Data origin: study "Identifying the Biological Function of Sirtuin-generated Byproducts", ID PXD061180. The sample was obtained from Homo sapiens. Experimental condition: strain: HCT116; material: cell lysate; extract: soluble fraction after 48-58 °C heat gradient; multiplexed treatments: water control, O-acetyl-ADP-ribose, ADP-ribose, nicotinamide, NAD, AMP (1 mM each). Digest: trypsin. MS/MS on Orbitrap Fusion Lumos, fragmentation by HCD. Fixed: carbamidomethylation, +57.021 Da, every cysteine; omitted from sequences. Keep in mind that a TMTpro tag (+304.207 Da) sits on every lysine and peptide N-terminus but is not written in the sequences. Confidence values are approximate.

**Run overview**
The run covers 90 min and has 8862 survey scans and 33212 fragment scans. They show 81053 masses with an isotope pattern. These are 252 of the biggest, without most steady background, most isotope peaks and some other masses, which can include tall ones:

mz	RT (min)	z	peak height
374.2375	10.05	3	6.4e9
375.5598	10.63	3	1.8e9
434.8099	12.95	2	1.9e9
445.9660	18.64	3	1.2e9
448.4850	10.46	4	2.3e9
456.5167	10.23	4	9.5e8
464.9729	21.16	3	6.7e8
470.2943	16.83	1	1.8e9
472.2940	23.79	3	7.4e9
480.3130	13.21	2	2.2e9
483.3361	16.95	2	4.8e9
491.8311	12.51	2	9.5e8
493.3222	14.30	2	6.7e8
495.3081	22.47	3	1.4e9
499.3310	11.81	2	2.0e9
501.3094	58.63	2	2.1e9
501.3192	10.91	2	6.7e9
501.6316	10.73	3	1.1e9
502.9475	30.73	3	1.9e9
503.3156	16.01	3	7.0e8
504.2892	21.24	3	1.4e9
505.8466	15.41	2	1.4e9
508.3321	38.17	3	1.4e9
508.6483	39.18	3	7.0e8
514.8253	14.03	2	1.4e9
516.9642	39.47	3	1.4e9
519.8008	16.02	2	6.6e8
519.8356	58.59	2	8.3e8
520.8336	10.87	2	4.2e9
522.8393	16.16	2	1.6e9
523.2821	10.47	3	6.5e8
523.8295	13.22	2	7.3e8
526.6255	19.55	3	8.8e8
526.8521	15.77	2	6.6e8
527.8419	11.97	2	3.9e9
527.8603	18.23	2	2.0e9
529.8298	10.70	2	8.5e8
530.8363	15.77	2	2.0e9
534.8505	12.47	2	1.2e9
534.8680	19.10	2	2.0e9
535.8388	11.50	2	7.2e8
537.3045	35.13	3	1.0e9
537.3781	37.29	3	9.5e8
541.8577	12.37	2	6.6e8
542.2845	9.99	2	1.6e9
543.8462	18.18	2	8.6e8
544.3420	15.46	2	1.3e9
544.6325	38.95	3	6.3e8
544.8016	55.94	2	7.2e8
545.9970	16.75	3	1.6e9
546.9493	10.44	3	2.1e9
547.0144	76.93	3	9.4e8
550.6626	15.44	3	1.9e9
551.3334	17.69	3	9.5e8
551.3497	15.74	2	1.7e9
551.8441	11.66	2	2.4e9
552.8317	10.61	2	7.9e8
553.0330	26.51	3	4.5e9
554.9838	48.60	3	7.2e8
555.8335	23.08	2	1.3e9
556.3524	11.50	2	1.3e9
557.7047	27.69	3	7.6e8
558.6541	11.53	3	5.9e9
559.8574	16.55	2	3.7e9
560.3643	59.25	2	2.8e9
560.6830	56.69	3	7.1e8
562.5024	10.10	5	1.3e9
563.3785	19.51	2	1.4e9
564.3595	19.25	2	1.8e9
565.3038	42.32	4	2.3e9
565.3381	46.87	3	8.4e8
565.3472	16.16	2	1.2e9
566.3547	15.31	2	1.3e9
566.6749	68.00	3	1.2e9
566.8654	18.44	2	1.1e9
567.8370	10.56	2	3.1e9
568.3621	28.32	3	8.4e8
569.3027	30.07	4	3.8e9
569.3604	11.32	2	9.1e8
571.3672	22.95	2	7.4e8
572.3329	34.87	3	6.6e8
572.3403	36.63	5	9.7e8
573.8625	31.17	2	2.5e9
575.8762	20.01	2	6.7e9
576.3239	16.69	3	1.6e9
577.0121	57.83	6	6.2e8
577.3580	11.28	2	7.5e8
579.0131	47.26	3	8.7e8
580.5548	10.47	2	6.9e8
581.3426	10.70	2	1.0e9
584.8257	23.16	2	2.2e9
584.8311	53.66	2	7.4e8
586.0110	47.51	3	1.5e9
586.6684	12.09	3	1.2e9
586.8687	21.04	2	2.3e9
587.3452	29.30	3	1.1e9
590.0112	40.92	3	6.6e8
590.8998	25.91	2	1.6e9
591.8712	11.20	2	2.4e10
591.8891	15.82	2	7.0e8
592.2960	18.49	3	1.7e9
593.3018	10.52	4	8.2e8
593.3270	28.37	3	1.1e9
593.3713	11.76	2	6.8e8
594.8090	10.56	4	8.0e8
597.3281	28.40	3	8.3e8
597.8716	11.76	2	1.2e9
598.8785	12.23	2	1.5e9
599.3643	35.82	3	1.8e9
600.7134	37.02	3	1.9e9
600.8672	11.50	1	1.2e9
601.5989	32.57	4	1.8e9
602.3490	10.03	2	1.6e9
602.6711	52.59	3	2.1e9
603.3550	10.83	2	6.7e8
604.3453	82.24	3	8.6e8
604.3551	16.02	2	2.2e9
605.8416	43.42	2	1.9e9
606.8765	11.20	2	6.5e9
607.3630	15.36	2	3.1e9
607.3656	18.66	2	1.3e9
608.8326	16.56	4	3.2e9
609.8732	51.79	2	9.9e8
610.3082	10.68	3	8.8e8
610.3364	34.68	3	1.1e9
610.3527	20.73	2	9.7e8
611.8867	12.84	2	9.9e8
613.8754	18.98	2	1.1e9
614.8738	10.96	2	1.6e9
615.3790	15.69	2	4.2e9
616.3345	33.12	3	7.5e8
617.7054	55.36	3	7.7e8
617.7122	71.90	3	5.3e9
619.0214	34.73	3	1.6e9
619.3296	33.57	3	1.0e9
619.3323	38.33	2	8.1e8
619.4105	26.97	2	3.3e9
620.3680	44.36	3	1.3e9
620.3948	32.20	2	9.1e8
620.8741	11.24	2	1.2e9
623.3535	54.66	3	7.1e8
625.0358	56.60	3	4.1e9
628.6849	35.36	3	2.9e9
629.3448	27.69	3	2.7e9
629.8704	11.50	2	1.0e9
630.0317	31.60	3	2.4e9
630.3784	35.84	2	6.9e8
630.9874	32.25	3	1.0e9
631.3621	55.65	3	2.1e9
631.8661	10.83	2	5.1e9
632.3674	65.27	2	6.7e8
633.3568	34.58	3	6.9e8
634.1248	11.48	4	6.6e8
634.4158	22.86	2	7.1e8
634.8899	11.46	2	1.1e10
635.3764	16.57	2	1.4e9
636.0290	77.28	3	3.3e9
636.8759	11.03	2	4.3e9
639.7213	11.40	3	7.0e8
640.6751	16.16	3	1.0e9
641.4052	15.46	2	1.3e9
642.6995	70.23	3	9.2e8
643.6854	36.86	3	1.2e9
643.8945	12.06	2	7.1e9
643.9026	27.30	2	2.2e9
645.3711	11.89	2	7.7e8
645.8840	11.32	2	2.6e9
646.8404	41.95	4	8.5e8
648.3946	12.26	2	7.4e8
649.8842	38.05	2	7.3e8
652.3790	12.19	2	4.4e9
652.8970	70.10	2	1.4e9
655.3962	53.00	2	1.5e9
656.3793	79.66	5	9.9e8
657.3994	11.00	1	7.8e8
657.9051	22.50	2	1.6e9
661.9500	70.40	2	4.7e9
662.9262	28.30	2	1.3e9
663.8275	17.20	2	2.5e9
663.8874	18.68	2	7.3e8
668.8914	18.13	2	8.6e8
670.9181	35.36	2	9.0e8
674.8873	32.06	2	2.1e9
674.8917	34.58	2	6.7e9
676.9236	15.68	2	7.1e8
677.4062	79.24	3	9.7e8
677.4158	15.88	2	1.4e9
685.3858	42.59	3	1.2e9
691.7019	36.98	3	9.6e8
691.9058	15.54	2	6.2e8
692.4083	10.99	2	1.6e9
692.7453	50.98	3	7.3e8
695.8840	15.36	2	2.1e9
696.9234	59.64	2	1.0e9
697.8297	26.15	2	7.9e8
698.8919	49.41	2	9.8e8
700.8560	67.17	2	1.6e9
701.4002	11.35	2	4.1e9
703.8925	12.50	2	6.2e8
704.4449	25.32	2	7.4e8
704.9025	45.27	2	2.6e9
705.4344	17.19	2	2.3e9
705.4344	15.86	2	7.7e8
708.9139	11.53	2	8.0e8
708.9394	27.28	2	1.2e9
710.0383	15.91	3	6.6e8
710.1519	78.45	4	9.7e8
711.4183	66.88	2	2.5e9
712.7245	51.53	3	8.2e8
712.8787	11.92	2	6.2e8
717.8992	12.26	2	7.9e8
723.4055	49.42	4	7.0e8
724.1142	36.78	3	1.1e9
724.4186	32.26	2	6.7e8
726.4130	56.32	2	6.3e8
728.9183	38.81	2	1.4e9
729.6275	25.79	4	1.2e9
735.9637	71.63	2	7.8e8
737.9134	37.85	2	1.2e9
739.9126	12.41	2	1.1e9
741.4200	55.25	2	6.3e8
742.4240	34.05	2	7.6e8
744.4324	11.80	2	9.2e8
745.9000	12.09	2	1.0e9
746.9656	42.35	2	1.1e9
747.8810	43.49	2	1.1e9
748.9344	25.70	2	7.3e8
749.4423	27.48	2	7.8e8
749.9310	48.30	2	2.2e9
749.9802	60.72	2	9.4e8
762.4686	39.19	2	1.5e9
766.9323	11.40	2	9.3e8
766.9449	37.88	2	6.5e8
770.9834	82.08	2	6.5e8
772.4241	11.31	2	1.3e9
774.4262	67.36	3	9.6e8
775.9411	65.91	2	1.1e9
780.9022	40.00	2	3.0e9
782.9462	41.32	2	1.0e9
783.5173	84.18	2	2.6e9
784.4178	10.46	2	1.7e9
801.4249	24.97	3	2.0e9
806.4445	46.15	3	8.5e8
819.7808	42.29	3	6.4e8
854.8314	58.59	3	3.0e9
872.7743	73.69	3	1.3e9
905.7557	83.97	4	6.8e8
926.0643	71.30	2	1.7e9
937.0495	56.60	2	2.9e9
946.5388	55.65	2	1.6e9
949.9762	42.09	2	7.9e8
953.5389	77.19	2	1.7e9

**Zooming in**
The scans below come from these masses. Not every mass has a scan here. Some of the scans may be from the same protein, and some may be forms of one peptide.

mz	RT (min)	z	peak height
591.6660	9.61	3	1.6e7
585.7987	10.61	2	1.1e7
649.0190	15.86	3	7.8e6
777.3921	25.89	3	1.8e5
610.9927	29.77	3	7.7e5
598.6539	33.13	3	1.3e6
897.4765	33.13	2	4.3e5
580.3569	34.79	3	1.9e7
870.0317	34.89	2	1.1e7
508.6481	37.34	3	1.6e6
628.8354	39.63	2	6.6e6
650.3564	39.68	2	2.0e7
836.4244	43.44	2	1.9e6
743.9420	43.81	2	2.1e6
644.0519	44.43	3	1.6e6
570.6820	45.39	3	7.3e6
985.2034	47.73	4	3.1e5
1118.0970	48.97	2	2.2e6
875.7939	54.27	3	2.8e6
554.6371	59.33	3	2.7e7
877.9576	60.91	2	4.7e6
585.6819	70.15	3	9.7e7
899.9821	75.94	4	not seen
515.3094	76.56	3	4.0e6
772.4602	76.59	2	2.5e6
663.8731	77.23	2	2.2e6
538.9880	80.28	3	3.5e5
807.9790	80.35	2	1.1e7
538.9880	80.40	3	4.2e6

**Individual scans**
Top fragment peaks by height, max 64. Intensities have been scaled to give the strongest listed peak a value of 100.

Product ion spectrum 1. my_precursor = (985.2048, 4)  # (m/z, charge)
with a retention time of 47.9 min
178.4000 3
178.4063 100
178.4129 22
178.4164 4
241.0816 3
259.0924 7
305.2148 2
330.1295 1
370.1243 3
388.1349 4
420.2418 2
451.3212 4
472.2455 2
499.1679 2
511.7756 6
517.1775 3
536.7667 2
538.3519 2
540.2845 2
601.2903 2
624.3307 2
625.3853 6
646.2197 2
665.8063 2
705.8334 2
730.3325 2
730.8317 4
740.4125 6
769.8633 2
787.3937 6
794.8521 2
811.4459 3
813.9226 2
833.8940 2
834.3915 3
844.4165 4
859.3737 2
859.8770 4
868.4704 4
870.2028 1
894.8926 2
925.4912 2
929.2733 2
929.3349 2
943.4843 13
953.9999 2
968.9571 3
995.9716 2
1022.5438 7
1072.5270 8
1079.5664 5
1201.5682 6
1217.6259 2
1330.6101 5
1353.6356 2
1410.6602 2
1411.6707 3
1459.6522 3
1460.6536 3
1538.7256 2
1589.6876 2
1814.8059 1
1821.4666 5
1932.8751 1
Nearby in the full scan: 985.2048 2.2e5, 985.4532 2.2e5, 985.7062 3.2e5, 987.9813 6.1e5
Best hit: DFGYGVEEEEEEAAAAGGGVGAGAGGGCGPGGADSSK - confident
From: Ras-related GTP-binding protein C (RRAGC, Q9HB90)
What each peak is: 305.21 is cleaved tag; 330.13 is internal-EEA; 370.12 is internal-EEE-H2O; 388.13 is internal-EEE; 420.24 is b1+; 451.32 is y1+; 511.78 is y8++; 517.18 is internal-EEEE; 538.35 is y2+; 540.28 is y9++; 624.33 is b3+; 625.39 is y3+; 705.83 is y13++; 740.41 is y4+; 769.86 is y15++; 787.39 is b4+; 811.45 is y5+; 833.89 is y17++; 834.39 is y17++ iso1; 844.42 is b5+; 868.47 is y6+; 925.49 is y7+; 943.48 is b6+; 968.96 is y21++; 995.97 is y22-NH3++; 1022.54 is y8+; 1072.53 is b7+; 1079.57 is y9+; 1201.57 is b8+; 1330.61 is b9+; 1353.64 is y12+; 1410.66 is y13+; 1459.65 is b10+; 1460.65 is b10+ iso1; 1538.73 is y15+

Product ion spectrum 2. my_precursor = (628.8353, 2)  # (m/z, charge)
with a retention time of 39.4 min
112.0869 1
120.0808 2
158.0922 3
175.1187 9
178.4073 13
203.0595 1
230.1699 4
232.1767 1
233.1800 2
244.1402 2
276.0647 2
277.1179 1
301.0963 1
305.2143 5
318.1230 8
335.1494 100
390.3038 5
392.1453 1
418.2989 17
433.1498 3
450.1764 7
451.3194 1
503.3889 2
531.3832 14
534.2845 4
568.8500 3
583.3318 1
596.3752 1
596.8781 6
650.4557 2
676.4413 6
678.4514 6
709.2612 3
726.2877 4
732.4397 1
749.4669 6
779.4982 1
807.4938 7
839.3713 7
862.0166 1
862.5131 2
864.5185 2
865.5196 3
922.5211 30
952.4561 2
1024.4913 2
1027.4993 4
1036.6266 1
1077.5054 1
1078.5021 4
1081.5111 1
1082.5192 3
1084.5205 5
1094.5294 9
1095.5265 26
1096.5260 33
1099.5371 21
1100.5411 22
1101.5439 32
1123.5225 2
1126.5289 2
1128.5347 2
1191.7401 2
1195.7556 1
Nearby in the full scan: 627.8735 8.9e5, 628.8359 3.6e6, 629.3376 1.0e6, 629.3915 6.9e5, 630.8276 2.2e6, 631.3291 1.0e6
Best hit: IIFEDCR - probable
From: Exportin-7 (XPO7, Q9UIA9) (or a close relative)
What each peak is: 112.09 is Imm-R-NH3; 120.08 is Imm-F; 158.09 is y1-NH3+; 175.12 is y1+; 276.06 is internal-DC; 277.12 is internal-FE; 305.21 is cleaved tag; 318.12 is y2-NH3+; 335.15 is y2+; 390.30 is a1+; 392.15 is internal-FED; 418.30 is b1+; 433.15 is y3-NH3+; 450.18 is y3+; 503.39 is a2+; 531.38 is b2+; 650.46 is a3+; 678.45 is b3+; 709.26 is y5-NH3+; 726.29 is y5+; 779.50 is a4+; 807.49 is b4+; 839.37 is y6+; 922.52 is b5+

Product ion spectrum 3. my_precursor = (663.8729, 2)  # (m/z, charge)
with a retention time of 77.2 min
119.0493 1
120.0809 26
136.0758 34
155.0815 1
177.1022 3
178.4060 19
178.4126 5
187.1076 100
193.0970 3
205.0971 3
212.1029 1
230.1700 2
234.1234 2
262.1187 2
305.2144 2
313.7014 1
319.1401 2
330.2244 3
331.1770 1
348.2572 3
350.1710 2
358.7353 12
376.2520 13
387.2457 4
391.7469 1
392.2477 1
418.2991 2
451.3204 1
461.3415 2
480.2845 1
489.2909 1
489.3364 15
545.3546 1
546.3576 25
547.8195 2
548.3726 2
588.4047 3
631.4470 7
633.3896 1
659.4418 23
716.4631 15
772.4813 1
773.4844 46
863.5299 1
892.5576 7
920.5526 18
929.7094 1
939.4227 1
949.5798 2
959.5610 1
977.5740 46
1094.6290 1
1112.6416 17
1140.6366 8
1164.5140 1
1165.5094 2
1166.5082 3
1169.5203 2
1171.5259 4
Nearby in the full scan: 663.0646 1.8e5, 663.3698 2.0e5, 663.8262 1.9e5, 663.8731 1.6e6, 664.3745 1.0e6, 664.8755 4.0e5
Best hit: IAVQFGGPFS - likely
What each peak is: 120.08 is Imm-F; 212.10 is internal-GGP; 262.12 is internal-FGG; 305.21 is cleaved tag; 350.17 is y3+; 418.30 is b1+; 461.34 is a2+; 489.34 is b2+; 588.40 is b3+; 716.46 is b4+; 863.53 is b5+; 892.56 is a6+; 920.55 is b6+; 949.58 is a7+; 959.56 is b7-H2O+; 977.57 is b7+

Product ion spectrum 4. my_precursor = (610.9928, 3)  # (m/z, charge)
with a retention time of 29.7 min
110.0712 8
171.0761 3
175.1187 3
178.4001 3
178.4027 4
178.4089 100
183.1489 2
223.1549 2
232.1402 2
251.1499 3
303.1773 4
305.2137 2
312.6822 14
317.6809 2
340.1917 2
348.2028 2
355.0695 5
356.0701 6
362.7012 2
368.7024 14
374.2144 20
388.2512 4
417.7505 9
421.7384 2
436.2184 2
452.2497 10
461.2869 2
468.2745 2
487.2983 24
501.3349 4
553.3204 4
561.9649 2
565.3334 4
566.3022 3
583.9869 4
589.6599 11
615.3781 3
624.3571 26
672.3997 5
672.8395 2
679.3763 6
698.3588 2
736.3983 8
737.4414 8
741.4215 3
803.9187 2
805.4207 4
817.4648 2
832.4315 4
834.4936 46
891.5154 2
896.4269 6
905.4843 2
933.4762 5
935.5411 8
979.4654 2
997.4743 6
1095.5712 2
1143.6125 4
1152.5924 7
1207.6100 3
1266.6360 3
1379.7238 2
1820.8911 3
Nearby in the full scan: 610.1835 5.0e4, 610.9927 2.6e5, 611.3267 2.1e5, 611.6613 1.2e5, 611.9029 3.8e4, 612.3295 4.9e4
Best hit: M[Oxidation]LNGCTPLHLAAGR - confident
From: NF-kappa-B inhibitor epsilon (NFKBIE, O00221)
What each peak is: 110.07 is Imm-H; 175.12 is y1+; 223.15 is internal-LH-CO; 232.14 is y2+; 251.15 is internal-LH; 303.18 is y3+; 305.21 is cleaved tag; 312.68 is y6++; 348.20 is internal-PLH; 374.21 is y4+; 417.75 is y8++; 452.25 is b1+; 461.29 is internal-PLHL; 468.27 is y9++; 487.30 is y5+; 501.33 is b2-CH4SO+; 565.33 is b2+; 589.66 is precursor-CH4SO+++; 615.38 is b3-CH4SO+; 624.36 is y6+; 672.40 is b4-CH4SO+; 672.84 is b9++; 679.38 is b3+; 736.40 is b4+; 737.44 is y7+; 817.46 is y8-NH3+; 832.43 is b5-CH4SO+; 834.49 is y8+; 896.43 is b5+; 933.48 is b6-CH4SO+; 935.54 is y9+; 979.47 is b6-H2O+; 997.47 is b6+; 1095.57 is y10+; 1143.61 is b8-CH4SO+; 1152.59 is y11+; 1207.61 is b8+; 1266.64 is y12+; 1379.72 is y13+

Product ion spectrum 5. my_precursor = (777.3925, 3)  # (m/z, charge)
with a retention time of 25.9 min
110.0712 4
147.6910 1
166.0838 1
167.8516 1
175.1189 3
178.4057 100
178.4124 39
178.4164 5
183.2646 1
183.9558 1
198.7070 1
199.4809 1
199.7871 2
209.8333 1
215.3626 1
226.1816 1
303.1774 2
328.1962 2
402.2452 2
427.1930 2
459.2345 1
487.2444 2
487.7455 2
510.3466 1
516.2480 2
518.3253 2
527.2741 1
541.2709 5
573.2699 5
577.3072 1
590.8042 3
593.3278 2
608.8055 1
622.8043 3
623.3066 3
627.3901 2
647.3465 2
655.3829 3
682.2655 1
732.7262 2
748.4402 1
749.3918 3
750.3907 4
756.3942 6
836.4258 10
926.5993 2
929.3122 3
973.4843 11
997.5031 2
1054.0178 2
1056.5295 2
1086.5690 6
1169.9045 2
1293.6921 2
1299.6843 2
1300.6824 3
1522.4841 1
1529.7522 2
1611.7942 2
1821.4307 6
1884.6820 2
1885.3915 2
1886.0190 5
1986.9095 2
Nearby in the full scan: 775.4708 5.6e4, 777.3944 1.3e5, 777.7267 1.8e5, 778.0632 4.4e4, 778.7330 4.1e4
Best hit: NVHM[Oxidation]NDNVLHSAFEVGAR - confident
From: GDP-L-fucose synthase (GFUS, Q13630)
What each peak is: 110.07 is Imm-H; 175.12 is y1+; 303.18 is y3+; 328.20 is b3++; 402.25 is y4+; 487.24 is y9++; 487.75 is y9++ iso1; 516.25 is b6++; 518.33 is b2+; 573.27 is b7++; 593.33 is y11++; 622.80 is b8++; 623.31 is b8++ iso1; 627.39 is a3+; 655.38 is b3+; 749.39 is y7+; 836.43 is y8+; 973.48 is y9+; 1086.57 is y10+; 1293.69 is b9-CH4SO+; 1299.68 is y12+; 1611.79 is y15-CH4SO+

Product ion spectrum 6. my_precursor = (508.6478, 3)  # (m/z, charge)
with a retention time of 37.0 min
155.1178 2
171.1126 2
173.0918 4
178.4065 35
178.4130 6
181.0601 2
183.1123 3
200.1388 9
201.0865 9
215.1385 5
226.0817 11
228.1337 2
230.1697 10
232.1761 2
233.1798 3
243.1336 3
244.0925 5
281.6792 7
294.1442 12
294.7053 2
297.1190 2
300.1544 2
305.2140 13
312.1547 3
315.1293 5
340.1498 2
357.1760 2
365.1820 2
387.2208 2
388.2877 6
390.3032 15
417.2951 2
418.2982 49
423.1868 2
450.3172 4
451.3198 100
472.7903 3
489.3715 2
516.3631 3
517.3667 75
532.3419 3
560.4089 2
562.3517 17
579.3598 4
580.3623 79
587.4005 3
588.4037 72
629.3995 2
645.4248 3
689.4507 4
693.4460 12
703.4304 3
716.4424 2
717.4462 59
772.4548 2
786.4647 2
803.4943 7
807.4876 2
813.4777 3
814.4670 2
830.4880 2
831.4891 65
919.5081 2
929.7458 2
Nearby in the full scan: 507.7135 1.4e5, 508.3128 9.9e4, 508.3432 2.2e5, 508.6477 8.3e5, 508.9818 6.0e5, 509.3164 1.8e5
Best hit: IVAENLEK - confident
From: Beclin-1 (BECN1, Q14457)
What each peak is: 171.11 is internal-VA; 173.09 is internal-AE-CO; 200.14 is internal-NL-CO; 201.09 is internal-AE; 215.14 is internal-LE-CO; 226.08 is internal-EN-H2O; 228.13 is internal-NL; 243.13 is internal-LE; 244.09 is internal-EN; 281.68 is y2-H2O++; 297.12 is internal-AEN-H2O; 300.15 is internal-VAE; 305.21 is cleaved tag; 315.13 is internal-AEN; 357.18 is internal-ENL; 390.30 is a1+; 418.30 is b1+; 451.32 is y1+; 489.37 is a2+; 517.37 is b2+; 560.41 is a3+; 562.35 is y2-H2O+; 580.36 is y2+; 588.40 is b3+; 689.45 is a4+; 693.45 is y3+; 717.45 is b4+; 803.49 is a5+; 807.49 is y4+; 813.48 is b5-H2O+; 814.47 is b5-NH3+; 831.49 is b5+; 919.51 is y5-NH3+

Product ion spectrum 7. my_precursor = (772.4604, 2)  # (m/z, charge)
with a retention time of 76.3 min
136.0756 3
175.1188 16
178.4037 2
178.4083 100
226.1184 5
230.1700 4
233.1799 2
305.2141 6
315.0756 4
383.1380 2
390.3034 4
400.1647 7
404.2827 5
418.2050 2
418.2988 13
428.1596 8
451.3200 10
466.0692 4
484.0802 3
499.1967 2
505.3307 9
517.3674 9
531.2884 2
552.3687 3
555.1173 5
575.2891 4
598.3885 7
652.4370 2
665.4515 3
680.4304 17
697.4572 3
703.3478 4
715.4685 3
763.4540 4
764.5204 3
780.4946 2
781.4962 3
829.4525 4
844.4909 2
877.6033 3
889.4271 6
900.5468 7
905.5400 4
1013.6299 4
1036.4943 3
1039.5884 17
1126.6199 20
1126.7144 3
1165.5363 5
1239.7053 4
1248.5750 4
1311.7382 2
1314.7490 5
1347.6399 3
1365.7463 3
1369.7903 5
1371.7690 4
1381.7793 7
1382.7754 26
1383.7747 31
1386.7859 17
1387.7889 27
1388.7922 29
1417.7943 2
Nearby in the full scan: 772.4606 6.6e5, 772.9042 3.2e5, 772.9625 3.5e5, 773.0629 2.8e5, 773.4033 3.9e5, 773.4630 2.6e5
Best hit: LSPLGQLLQDR - confident
From: Monocarboxylate transporter 4 (SLC16A3, O15427)
What each peak is: 175.12 is y1+; 305.21 is cleaved tag; 390.30 is a1+; 418.21 is y3+; 418.30 is b1+; 505.33 is b2+; 531.29 is y4+; 697.46 is b4-H2O+; 715.47 is b4+; 763.45 is precursor-H2O++; 829.45 is y7+; 900.55 is b6+; 1013.63 is b7+; 1039.59 is y9+; 1126.62 is y10+; 1126.71 is b8+; 1369.79 is b10+

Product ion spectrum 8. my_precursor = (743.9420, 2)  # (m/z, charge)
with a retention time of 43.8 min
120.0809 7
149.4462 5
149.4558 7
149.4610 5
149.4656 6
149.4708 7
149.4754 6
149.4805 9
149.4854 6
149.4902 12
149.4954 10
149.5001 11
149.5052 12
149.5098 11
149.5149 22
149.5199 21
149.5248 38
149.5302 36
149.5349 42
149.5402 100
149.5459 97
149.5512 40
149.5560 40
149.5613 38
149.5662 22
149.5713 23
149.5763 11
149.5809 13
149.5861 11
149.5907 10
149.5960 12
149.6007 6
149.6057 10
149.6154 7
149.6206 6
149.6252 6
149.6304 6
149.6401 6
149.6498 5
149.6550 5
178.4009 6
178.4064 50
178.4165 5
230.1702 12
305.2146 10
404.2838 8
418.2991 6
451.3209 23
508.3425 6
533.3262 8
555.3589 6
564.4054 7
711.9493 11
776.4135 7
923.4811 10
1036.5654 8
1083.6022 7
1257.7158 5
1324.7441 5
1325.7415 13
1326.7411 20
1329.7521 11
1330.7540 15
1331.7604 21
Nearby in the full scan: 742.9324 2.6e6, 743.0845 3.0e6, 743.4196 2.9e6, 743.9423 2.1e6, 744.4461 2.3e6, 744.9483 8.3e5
Best hit: VEENFLK - probable
From: PAT complex subunit CCDC47 (CCDC47, Q96A33)
What each peak is: 120.08 is Imm-F; 305.21 is cleaved tag; 404.28 is b1+; 451.32 is y1+; 533.33 is b2+; 564.41 is y2+; 776.41 is b4+; 923.48 is b5+; 1036.57 is b6+; 1083.60 is y6+

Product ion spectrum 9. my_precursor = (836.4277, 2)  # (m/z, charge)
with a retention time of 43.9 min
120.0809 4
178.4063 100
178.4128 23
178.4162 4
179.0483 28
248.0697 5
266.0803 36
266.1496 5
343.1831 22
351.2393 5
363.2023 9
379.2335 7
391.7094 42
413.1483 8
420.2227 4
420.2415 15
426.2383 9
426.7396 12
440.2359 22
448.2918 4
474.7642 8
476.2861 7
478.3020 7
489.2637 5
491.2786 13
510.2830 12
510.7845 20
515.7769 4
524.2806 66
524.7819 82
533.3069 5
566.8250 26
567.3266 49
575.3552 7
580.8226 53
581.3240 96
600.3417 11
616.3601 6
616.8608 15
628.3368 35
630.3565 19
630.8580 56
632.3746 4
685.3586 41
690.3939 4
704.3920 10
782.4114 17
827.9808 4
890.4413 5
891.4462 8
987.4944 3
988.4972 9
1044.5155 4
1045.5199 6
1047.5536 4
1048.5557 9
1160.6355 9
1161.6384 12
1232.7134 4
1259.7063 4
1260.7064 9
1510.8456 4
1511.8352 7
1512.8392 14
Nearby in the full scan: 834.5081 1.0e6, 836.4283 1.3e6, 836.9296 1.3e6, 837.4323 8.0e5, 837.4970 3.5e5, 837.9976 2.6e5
Best hit: DAHGPPPALVFSC - confident
From: Paladin (PALD1, Q9ULE6)
What each peak is: 120.08 is Imm-F; 179.05 is y1+; 248.07 is y2-H2O+; 266.08 is y2+; 266.15 is internal-PPA; 363.20 is internal-PPPA; 379.23 is internal-PPAL; 413.15 is y3+; 420.24 is b1+; 440.24 is b6++; 476.29 is internal-PPPAL; 478.30 is internal-PPALV; 491.28 is b2+; 524.28 is b8++; 524.78 is b8++ iso1; 575.36 is internal-PPPALV; 580.82 is b9++; 600.34 is a3+; 628.34 is b3+; 630.36 is b10++; 685.36 is b4+; 782.41 is b5+; 890.44 is y8+; 987.49 is y9+; 1044.52 is y10+; 1047.55 is b8+; 1160.64 is b9+; 1259.71 is b10+

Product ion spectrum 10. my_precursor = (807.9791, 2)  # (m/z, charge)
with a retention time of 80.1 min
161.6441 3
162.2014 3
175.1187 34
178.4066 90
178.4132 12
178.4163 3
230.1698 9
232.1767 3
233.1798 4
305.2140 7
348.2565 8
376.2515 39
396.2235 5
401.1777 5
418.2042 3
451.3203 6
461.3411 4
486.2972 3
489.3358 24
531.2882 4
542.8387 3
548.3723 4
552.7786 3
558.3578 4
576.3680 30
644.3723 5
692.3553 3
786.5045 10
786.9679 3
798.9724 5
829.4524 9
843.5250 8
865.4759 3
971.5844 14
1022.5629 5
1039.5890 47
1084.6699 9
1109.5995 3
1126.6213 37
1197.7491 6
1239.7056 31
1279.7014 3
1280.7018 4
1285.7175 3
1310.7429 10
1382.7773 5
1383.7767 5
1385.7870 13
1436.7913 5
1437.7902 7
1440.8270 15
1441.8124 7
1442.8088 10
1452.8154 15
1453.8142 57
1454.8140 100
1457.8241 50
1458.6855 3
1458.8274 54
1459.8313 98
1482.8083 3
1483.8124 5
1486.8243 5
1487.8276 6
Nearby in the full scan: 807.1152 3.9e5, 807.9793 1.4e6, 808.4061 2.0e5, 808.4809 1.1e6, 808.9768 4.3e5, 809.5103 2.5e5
Relative to scan 7, the neutral mass is about 71.04 Da heavier. Recurring here: that scan's y1+, y3+, y4+, y7+, y9+ and y10+. Moved by the same mass: scan 7's b1+ to 489.34 (b2+ here), b2+ to 576.37 (b3+ here), b4+ to 786.50 (b5+ here), b6+ to 971.58 (b7+ here), b7+ to 1084.67 (b8+ here).
Best hit: ALSPLGQLLQDR - confident
From: Monocarboxylate transporter 4 (SLC16A3, O15427)
What each peak is: 175.12 is y1+; 305.21 is cleaved tag; 348.26 is a1+; 376.25 is b1+; 396.22 is internal-PLGQ; 401.18 is y3-NH3+; 418.20 is y3+; 461.34 is a2+; 489.34 is b2+; 531.29 is y4+; 548.37 is a3+; 558.36 is b3-H2O+; 576.37 is b3+; 644.37 is y5+; 786.50 is b5+; 798.97 is precursor-H2O++; 829.45 is y7+; 843.53 is b6+; 971.58 is b7+; 1022.56 is y9-NH3+; 1039.59 is y9+; 1084.67 is b8+; 1109.60 is y10-NH3+; 1126.62 is y10+; 1197.75 is b9+; 1239.71 is y11+; 1440.83 is b11+

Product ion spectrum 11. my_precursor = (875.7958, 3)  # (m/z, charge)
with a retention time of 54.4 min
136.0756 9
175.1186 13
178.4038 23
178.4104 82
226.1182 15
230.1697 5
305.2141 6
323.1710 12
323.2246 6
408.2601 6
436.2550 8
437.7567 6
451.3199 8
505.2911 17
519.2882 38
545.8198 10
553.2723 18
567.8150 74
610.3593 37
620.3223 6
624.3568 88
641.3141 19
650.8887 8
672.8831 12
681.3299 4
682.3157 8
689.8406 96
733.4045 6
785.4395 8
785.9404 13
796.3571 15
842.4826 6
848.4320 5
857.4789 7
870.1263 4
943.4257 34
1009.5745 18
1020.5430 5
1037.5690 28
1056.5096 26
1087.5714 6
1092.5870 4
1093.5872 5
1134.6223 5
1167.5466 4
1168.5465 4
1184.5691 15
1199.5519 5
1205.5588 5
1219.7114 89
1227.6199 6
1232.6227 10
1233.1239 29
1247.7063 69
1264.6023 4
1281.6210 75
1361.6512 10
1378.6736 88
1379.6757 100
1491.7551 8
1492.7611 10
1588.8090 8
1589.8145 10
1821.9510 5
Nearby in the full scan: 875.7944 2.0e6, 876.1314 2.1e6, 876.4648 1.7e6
Best hit: SRPATGYPLPPQIFNESQYR - confident
From: Adapter SH3BGRL (SH3BGRL, O75368)
What each peak is: 136.08 is Imm-Y; 175.12 is y1+; 226.12 is internal-PQ; 305.21 is cleaved tag; 323.17 is internal-PPQ; 436.26 is internal-LPPQ; 437.76 is b6++; 519.29 is b7++; 553.27 is y4+; 567.82 is b8++; 624.36 is b9++; 641.31 is y10++; 672.88 is b10++; 681.33 is y11-NH3++; 682.32 is y5+; 689.84 is y11++; 785.44 is b12++; 785.94 is b12++ iso1; 796.36 is y6+; 857.48 is b6-NH3+; 870.13 is precursor-NH3+++; 943.43 is y7+; 1009.57 is a7+; 1020.54 is b7-NH3+; 1037.57 is b7+; 1056.51 is y8+; 1134.62 is b8+; 1167.55 is y9-NH3+; 1168.55 is y9-NH3+ iso1; 1184.57 is y9+; 1219.71 is a9+; 1247.71 is b9+; 1264.60 is y10-NH3+; 1281.62 is y10+; 1361.65 is y11-NH3+; 1378.67 is y11+; 1379.68 is y11+ iso1; 1491.76 is y12+; 1492.76 is y12+ iso1; 1588.81 is y13+; 1589.81 is y13+ iso1

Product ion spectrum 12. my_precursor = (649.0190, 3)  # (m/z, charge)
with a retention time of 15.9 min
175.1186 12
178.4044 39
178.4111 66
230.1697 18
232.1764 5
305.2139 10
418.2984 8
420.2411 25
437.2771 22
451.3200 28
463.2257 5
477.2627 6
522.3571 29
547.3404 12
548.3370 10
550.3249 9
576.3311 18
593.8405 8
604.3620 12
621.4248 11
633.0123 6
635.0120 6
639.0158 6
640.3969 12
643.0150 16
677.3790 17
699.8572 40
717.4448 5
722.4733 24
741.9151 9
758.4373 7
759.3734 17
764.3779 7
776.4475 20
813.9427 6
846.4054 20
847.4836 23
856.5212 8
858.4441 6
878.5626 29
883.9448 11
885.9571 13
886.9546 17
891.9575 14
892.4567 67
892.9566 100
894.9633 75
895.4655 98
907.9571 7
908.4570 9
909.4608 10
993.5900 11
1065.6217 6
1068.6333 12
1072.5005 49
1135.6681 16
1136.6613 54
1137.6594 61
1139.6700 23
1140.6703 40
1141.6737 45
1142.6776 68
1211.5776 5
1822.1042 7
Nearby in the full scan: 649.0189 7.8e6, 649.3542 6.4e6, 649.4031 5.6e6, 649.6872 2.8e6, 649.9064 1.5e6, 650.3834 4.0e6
Best hit: LEGIRPESPAQGSGSR - confident
From: Paladin (PALD1, Q9ULE6)
What each peak is: 175.12 is y1+; 305.21 is cleaved tag; 418.30 is b1+; 437.28 is b5++; 463.23 is y5+; 547.34 is b2+; 550.32 is b7++; 593.84 is b8++; 604.36 is b3+; 643.02 is precursor-H2O+++; 699.86 is y14++; 717.44 is b4+; 741.92 is b11++; 759.37 is y8+; 764.38 is y15++; 813.94 is b13++; 846.41 is y9+; 856.52 is b5-NH3+; 1072.50 is y11+; 1211.58 is y12-NH3+

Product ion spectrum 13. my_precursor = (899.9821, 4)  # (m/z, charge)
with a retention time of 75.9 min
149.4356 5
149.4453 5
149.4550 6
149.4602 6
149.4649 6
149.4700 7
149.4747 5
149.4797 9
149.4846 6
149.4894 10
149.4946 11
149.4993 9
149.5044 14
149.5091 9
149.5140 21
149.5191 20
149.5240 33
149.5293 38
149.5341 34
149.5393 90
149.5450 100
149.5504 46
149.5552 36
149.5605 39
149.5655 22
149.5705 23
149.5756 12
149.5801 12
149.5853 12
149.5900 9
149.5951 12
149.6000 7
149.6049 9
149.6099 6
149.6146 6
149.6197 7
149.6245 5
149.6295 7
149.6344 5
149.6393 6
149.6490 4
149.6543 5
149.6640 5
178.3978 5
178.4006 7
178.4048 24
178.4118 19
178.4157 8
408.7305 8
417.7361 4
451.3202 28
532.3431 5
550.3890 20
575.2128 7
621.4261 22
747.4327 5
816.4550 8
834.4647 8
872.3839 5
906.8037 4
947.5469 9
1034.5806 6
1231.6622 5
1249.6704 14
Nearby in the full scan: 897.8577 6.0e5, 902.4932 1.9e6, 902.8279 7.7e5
Best hit: NISQSISSQPM[Oxidation]ESNPSIVLADETNLAVK - probable
From: Protein NPAT (NPAT, Q14207)
What each peak is: 451.32 is y1+; 532.34 is b2+; 550.39 is y2+; 621.43 is y3+; 747.43 is b4+; 816.46 is b5-H2O+; 834.46 is b5+; 947.55 is b6+; 1034.58 is b7+; 1231.66 is b9-H2O+; 1249.67 is b9+

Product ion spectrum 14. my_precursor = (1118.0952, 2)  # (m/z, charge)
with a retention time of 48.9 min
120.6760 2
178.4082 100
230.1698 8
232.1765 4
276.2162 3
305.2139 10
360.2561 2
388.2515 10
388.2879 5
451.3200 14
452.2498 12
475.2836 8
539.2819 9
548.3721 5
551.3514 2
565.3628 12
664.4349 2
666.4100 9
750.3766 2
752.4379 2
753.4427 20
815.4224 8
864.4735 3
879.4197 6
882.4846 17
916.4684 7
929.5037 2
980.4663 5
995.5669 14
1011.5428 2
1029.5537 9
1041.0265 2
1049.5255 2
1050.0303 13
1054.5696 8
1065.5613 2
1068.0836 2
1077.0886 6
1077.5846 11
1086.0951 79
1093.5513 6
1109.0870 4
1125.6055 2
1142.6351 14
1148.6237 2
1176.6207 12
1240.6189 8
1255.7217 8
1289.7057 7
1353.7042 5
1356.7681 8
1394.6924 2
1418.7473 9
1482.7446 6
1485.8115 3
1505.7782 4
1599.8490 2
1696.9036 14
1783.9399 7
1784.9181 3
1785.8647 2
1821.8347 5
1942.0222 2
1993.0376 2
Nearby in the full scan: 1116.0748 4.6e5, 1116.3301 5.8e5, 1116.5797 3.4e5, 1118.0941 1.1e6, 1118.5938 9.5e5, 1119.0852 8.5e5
Best hit: M[Oxidation]SPNETLFLESTNK - confident
From: Ras-related GTP-binding protein C (RRAGC, Q9HB90) (or a close relative)
What each peak is: 305.21 is cleaved tag; 451.32 is y1+; 452.25 is b1+; 475.28 is b2-CH4SO+; 539.28 is b2+; 565.36 is y2+; 666.41 is y3+; 750.38 is b4+; 753.44 is y4+; 815.42 is b5-CH4SO+; 864.47 is y5-H2O+; 879.42 is b5+; 882.48 is y5+; 916.47 is b6-CH4SO+; 980.47 is b6+; 995.57 is y6+; 1029.55 is b7-CH4SO+; 1065.56 is a7+; 1086.10 is precursor-CH4SO++; 1093.55 is b7+; 1109.09 is precursor-H2O++; 1125.61 is y7-NH3+; 1142.64 is y7+; 1176.62 is b8-CH4SO+; 1240.62 is b8+; 1255.72 is y8+; 1289.71 is b9-CH4SO+; 1353.70 is b9+; 1356.77 is y9+; 1418.75 is b10-CH4SO+; 1482.74 is b10+; 1485.81 is y10+; 1505.78 is b11-CH4SO+; 1599.85 is y11+; 1696.90 is y12+; 1783.94 is y13+

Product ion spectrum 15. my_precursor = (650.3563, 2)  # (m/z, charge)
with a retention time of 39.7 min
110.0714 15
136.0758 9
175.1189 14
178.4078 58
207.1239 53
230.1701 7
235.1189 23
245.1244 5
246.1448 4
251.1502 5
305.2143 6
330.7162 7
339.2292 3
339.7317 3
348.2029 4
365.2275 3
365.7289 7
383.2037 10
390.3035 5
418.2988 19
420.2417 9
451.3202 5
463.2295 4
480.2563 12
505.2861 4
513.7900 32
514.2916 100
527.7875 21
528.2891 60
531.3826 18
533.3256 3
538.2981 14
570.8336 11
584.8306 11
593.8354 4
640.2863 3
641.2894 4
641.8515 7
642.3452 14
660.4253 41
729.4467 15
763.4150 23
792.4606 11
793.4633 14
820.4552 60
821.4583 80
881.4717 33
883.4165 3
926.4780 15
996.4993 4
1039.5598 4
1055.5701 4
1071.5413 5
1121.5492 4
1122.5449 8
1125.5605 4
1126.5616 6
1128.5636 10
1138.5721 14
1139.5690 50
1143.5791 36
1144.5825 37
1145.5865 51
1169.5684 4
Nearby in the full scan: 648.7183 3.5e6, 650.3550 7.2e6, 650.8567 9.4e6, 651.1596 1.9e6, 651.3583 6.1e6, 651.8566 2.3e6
Best hit: LLECPHLN - confident
From: Importin-4 (IPO4, Q8TEX9)
What each peak is: 110.07 is Imm-H; 246.14 is y2+; 305.21 is cleaved tag; 383.20 is y3+; 390.30 is a1+; 418.30 is b1+; 463.23 is y4-NH3+; 480.26 is y4+; 527.79 is b6++; 531.38 is b2+; 640.29 is y5+; 660.43 is b3+; 792.46 is a4+; 820.46 is b4+

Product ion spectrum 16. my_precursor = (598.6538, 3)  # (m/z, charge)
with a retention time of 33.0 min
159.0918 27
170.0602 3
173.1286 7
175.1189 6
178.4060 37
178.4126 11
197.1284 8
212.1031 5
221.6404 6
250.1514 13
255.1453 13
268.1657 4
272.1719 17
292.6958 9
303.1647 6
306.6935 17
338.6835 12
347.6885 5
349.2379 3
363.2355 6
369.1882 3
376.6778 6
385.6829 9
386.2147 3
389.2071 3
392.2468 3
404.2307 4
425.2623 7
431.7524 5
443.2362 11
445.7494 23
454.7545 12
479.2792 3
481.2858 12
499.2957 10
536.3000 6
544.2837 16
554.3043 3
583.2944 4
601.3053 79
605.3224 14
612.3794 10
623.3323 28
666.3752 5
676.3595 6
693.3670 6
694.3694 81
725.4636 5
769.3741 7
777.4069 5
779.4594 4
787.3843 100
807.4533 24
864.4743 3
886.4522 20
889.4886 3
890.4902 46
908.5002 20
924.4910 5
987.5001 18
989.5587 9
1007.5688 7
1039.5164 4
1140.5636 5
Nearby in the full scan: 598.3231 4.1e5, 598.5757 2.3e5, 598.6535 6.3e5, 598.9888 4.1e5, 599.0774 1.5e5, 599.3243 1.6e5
Best hit: SSGSALTVWGTGNPR - confident
From: GDP-L-fucose synthase (GFUS, Q13630)
What each peak is: 159.09 is Imm-W; 175.12 is y1+; 212.10 is internal-NP; 255.15 is y2-NH3+; 272.17 is y2+; 369.19 is y3-NH3+; 385.68 is y7-NH3++; 386.21 is y3+; 392.25 is b1+; 443.24 is y4+; 479.28 is b2+; 536.30 is b3+; 544.28 is y5+; 583.29 is y6-H2O+; 601.31 is y6+; 605.32 is b4-H2O+; 623.33 is b4+; 666.38 is a5+; 676.36 is b5-H2O+; 694.37 is b5+; 769.37 is y7-H2O+; 779.46 is a6+; 787.38 is y7+; 807.45 is b6+; 886.45 is y8+; 890.49 is b7-H2O+; 908.50 is b7+; 987.50 is y9+; 989.56 is b8-H2O+; 1007.57 is b8+

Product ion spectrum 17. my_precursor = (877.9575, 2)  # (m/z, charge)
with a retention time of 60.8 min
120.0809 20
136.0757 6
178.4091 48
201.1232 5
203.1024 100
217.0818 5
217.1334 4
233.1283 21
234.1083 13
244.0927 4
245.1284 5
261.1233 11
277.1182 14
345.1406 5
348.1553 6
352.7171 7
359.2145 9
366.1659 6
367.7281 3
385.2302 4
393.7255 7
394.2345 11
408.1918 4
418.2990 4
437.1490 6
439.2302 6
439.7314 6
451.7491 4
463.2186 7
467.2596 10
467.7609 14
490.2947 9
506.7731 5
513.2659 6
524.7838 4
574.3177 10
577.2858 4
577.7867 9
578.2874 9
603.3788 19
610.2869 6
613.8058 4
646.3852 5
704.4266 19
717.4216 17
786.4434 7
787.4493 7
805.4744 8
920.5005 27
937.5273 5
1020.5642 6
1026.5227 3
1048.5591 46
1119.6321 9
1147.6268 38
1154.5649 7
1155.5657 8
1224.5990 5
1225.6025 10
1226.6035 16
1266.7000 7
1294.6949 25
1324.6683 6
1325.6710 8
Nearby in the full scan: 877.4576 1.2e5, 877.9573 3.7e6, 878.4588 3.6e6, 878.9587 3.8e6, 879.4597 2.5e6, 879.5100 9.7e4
Best hit: INNACFEAVVVTN - likely
From: Ribose-phosphate pyrophosphokinase 1 (PRPS1, P60891), if the peptide is right
What each peak is: 120.08 is Imm-F; 217.08 is y2-NH3+; 234.11 is y2+; 418.30 is b1+; 646.39 is b3+; 717.42 is b4+; 1224.60 is b8+

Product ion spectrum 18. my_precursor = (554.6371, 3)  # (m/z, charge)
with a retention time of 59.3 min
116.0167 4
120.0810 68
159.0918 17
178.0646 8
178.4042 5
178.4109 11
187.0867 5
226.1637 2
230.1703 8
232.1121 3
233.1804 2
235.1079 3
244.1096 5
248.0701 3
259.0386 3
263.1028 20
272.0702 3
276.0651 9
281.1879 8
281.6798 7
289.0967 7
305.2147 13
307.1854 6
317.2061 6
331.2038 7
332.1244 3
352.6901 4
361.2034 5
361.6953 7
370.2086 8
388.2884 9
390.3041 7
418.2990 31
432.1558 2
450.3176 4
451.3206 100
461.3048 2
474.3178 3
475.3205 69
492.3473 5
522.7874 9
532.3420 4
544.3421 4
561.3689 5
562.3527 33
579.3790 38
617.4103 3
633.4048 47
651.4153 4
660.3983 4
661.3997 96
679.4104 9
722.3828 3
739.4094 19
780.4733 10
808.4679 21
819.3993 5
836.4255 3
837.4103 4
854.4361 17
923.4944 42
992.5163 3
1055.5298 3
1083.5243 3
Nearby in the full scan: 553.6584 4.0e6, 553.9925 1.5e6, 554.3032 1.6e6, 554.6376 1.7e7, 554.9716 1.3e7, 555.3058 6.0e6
Best hit: LGWFDCQK - confident
From: Exportin-7 (XPO7, Q9UIA9)
What each peak is: 120.08 is Imm-F; 159.09 is Imm-W; 226.16 is y1++; 235.11 is internal-FD-CO; 244.11 is internal-GW; 248.07 is internal-DC-CO; 263.10 is internal-FD; 276.07 is internal-DC; 281.68 is y2-NH3++; 289.10 is internal-CQ; 305.21 is cleaved tag; 361.70 is y3-NH3++; 370.21 is y3++; 390.30 is a1+; 418.30 is b1+; 451.32 is y1+; 475.32 is b2+; 561.37 is y2-H2O+; 562.35 is y2-NH3+; 579.38 is y2+; 633.40 is a3+; 661.40 is b3+; 722.38 is y3-NH3+; 739.41 is y3+; 780.47 is a4+; 808.47 is b4+; 836.43 is y4-H2O+; 837.41 is y4-NH3+; 854.44 is y4+; 923.49 is b5+; 1055.53 is a6+; 1083.52 is b6+

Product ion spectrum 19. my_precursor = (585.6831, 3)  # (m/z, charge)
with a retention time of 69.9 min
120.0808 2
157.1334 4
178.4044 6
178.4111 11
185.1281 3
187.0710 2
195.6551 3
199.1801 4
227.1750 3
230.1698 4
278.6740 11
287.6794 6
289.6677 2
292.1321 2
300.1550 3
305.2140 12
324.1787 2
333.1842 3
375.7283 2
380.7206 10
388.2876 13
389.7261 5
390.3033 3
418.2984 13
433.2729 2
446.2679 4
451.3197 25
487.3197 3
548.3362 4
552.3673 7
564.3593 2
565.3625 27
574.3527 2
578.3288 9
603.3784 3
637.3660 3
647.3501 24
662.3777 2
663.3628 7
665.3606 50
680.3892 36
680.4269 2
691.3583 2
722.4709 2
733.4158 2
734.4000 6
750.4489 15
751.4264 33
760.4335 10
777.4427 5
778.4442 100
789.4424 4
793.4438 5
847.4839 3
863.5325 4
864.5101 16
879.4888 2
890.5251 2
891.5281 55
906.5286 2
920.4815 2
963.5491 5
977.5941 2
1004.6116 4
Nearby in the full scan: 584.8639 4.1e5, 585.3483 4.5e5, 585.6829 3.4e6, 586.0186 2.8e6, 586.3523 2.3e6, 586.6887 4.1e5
Best hit: ICSLILADNK - confident
From: Importin-4 (IPO4, Q8TEX9)
What each peak is: 157.13 is internal-LA-CO; 185.13 is internal-LA; 187.07 is internal-AD; 199.18 is internal-LI-CO; 227.18 is internal-LI; 300.16 is internal-LAD; 305.21 is cleaved tag; 390.30 is a1+; 418.30 is b1+; 451.32 is y1+; 548.34 is y2-NH3+; 565.36 is y2+; 578.33 is b2+; 637.37 is a3+; 647.35 is b3-H2O+; 662.38 is y3-H2O+; 663.36 is y3-NH3+; 665.36 is b3+; 680.39 is y3+; 733.42 is y4-H2O+; 734.40 is y4-NH3+; 750.45 is a4+; 751.43 is y4+; 760.43 is b4-H2O+; 778.44 is b4+; 847.48 is y5-NH3+; 863.53 is a5+; 864.51 is y5+; 891.53 is b5+; 977.59 is y6+; 1004.61 is b6+

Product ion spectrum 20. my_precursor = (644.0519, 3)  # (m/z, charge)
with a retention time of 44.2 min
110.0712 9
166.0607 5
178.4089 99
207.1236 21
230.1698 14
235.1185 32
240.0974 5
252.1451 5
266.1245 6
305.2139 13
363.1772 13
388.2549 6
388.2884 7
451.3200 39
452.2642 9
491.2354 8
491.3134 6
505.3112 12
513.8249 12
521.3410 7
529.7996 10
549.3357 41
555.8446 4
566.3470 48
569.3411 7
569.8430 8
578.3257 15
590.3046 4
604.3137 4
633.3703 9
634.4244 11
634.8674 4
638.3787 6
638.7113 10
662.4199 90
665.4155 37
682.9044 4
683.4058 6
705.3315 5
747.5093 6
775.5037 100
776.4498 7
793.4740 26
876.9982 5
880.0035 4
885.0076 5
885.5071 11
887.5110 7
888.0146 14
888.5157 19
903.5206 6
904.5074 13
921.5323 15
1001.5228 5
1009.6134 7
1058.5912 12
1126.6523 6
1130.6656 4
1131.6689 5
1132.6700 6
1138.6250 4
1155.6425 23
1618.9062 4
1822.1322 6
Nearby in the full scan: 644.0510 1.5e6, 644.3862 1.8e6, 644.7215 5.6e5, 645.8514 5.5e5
Best hit: PFILPHQQVDK - confident
From: Malignant T-cell-amplified sequence 1 (MCTS1, Q9ULC4) (or a close relative)
What each peak is: 110.07 is Imm-H; 207.12 is internal-PH-CO; 235.12 is internal-PH; 266.12 is internal-HQ; 305.21 is cleaved tag; 363.18 is internal-PHQ; 451.32 is y1+; 452.26 is y5-H2O++; 491.24 is internal-PHQQ; 505.31 is b6++; 521.34 is a2+; 529.80 is y6++; 549.34 is b2+; 566.35 is y2+; 569.34 is b7++; 569.84 is b7++ iso1; 578.33 is y7++; 590.30 is internal-PHQQV; 633.37 is b8++; 634.42 is a3+; 634.87 is y8++; 638.38 is precursor-NH3+++; 638.71 is precursor-NH3+++ iso1; 662.42 is b3+; 665.42 is y3+; 682.90 is b9++; 683.41 is b9++ iso1; 705.33 is internal-PHQQVD; 747.51 is a4+; 775.50 is b4+; 776.45 is y4-NH3+; 793.47 is y4+; 903.52 is y5-H2O+; 904.51 is y5-NH3+; 921.53 is y5+; 1009.61 is b6+; 1058.59 is y6+; 1138.63 is y7-NH3+; 1155.64 is y7+

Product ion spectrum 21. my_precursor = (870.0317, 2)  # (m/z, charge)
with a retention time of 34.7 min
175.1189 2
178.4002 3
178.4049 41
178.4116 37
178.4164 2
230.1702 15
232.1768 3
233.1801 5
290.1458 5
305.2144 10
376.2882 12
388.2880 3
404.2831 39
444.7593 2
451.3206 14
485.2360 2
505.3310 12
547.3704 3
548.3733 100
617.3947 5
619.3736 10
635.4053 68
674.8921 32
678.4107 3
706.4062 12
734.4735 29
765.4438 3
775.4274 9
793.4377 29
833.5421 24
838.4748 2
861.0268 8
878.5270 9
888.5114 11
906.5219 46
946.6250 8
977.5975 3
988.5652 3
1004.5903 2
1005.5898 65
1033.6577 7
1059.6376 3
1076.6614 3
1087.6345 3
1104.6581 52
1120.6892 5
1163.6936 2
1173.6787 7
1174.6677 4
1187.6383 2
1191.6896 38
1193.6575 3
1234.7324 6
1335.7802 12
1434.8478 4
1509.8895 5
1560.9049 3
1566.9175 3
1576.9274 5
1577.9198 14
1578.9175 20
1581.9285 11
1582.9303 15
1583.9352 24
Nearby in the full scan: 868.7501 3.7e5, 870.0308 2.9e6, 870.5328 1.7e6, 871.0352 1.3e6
Best hit: VTNSSIVVSPK - confident
From: F-box only protein 6 (FBXO6, Q9NRD1)
What each peak is: 305.21 is cleaved tag; 376.29 is a1+; 404.28 is b1+; 451.32 is y1+; 505.33 is b2+; 548.37 is y2+; 617.39 is y3-H2O+; 619.37 is b3+; 635.41 is y3+; 678.41 is a4+; 706.41 is b4+; 734.47 is y4+; 765.44 is a5+; 775.43 is b5-H2O+; 793.44 is b5+; 833.54 is y5+; 861.03 is precursor-H2O++; 878.53 is a6+; 888.51 is b6-H2O+; 906.52 is b6+; 946.63 is y6+; 977.60 is a7+; 988.57 is b7-NH3+; 1005.59 is b7+; 1033.66 is y7+; 1076.66 is a8+; 1087.63 is b8-NH3+; 1104.66 is b8+; 1120.69 is y8+; 1163.69 is a9+; 1173.68 is b9-H2O+; 1174.67 is b9-NH3+; 1191.69 is b9+; 1234.73 is y9+; 1335.78 is y10+

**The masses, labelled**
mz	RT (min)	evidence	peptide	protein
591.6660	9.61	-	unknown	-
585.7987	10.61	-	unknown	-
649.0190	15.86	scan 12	LEGIRPESPAQGSGSR	PALD1
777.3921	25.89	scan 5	NVHM[Oxidation]NDNVLHSAFEVGAR	GFUS
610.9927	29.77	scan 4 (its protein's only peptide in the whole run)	M[Oxidation]LNGCTPLHLAAGR	NFKBIE (rests on one peptide)
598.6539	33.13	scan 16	SSGSALTVWGTGNPR	GFUS
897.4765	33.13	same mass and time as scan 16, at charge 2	SSGSALTVWGTGNPR	GFUS
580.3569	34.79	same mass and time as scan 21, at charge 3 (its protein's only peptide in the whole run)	VTNSSIVVSPK	FBXO6 (rests on one peptide)
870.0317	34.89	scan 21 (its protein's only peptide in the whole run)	VTNSSIVVSPK	FBXO6 (rests on one peptide)
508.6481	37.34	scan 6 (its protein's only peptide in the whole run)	IVAENLEK	BECN1 (rests on one peptide)
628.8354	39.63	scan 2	IIFEDCR	XPO7 (or a close relative)
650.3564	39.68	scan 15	LLECPHLN	IPO4
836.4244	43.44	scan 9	DAHGPPPALVFSC	PALD1
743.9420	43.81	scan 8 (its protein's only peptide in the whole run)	VEENFLK	CCDC47 (rests on one peptide)
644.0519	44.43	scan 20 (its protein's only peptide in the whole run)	PFILPHQQVDK	MCTS1 (or a close relative) (rests on one peptide)
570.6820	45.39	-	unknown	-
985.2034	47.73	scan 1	DFGYGVEEEEEEAAAAGGGVGAGAGGGCGPGGADSSK	RRAGC
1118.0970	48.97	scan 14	M[Oxidation]SPNETLFLESTNK	RRAGC (or a close relative)
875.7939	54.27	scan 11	SRPATGYPLPPQIFNESQYR	SH3BGRL
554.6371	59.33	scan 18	LGWFDCQK	XPO7
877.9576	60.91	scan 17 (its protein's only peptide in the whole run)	INNACFEAVVVTN (uncertain)	PRPS1, if the peptide is right (rests on one peptide)
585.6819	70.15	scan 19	ICSLILADNK	IPO4
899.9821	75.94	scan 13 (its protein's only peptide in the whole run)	NISQSISSQPM[Oxidation]ESNPSIVLADETNLAVK	NPAT (rests on one peptide)
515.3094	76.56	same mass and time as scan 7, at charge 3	LSPLGQLLQDR	SLC16A3
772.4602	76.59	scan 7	LSPLGQLLQDR	SLC16A3
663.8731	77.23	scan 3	IAVQFGGPFS (uncertain)	-
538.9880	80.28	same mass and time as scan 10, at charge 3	ALSPLGQLLQDR	SLC16A3
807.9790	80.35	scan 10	ALSPLGQLLQDR	SLC16A3
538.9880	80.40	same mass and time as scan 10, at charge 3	ALSPLGQLLQDR	SLC16A3

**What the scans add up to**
- Scans 1 and 14: 2 peptides of Ras-related GTP-binding protein C (RRAGC, Q9HB90). These scans cover residues 25-61 and 85-98 of its 399 residues. 1 of the peptides could also come from a close relative.
- Scans 2 and 18: 2 peptides of Exportin-7 (XPO7, Q9UIA9). These scans cover residues 118-125 and 990-996 of its 1087 residues. 1 of the peptides could also come from a close relative.
- Scans 5 and 16: 2 peptides of GDP-L-fucose synthase (GFUS, Q13630). These scans cover residues 90-107 and 200-214 of its 321 residues.
- Scans 7 and 10: 2 peptides of Monocarboxylate transporter 4 (SLC16A3, O15427). These scans cover residues 162-173 of its 465 residues.
- Scans 9 and 12: 2 peptides of Paladin (PALD1, Q9ULE6). These scans cover residues 300-312 and 399-414 of its 856 residues.
- Scans 15 and 19: 2 peptides of Importin-4 (IPO4, Q8TEX9). These scans cover residues 705-712 and 1026-1035 of its 1081 residues.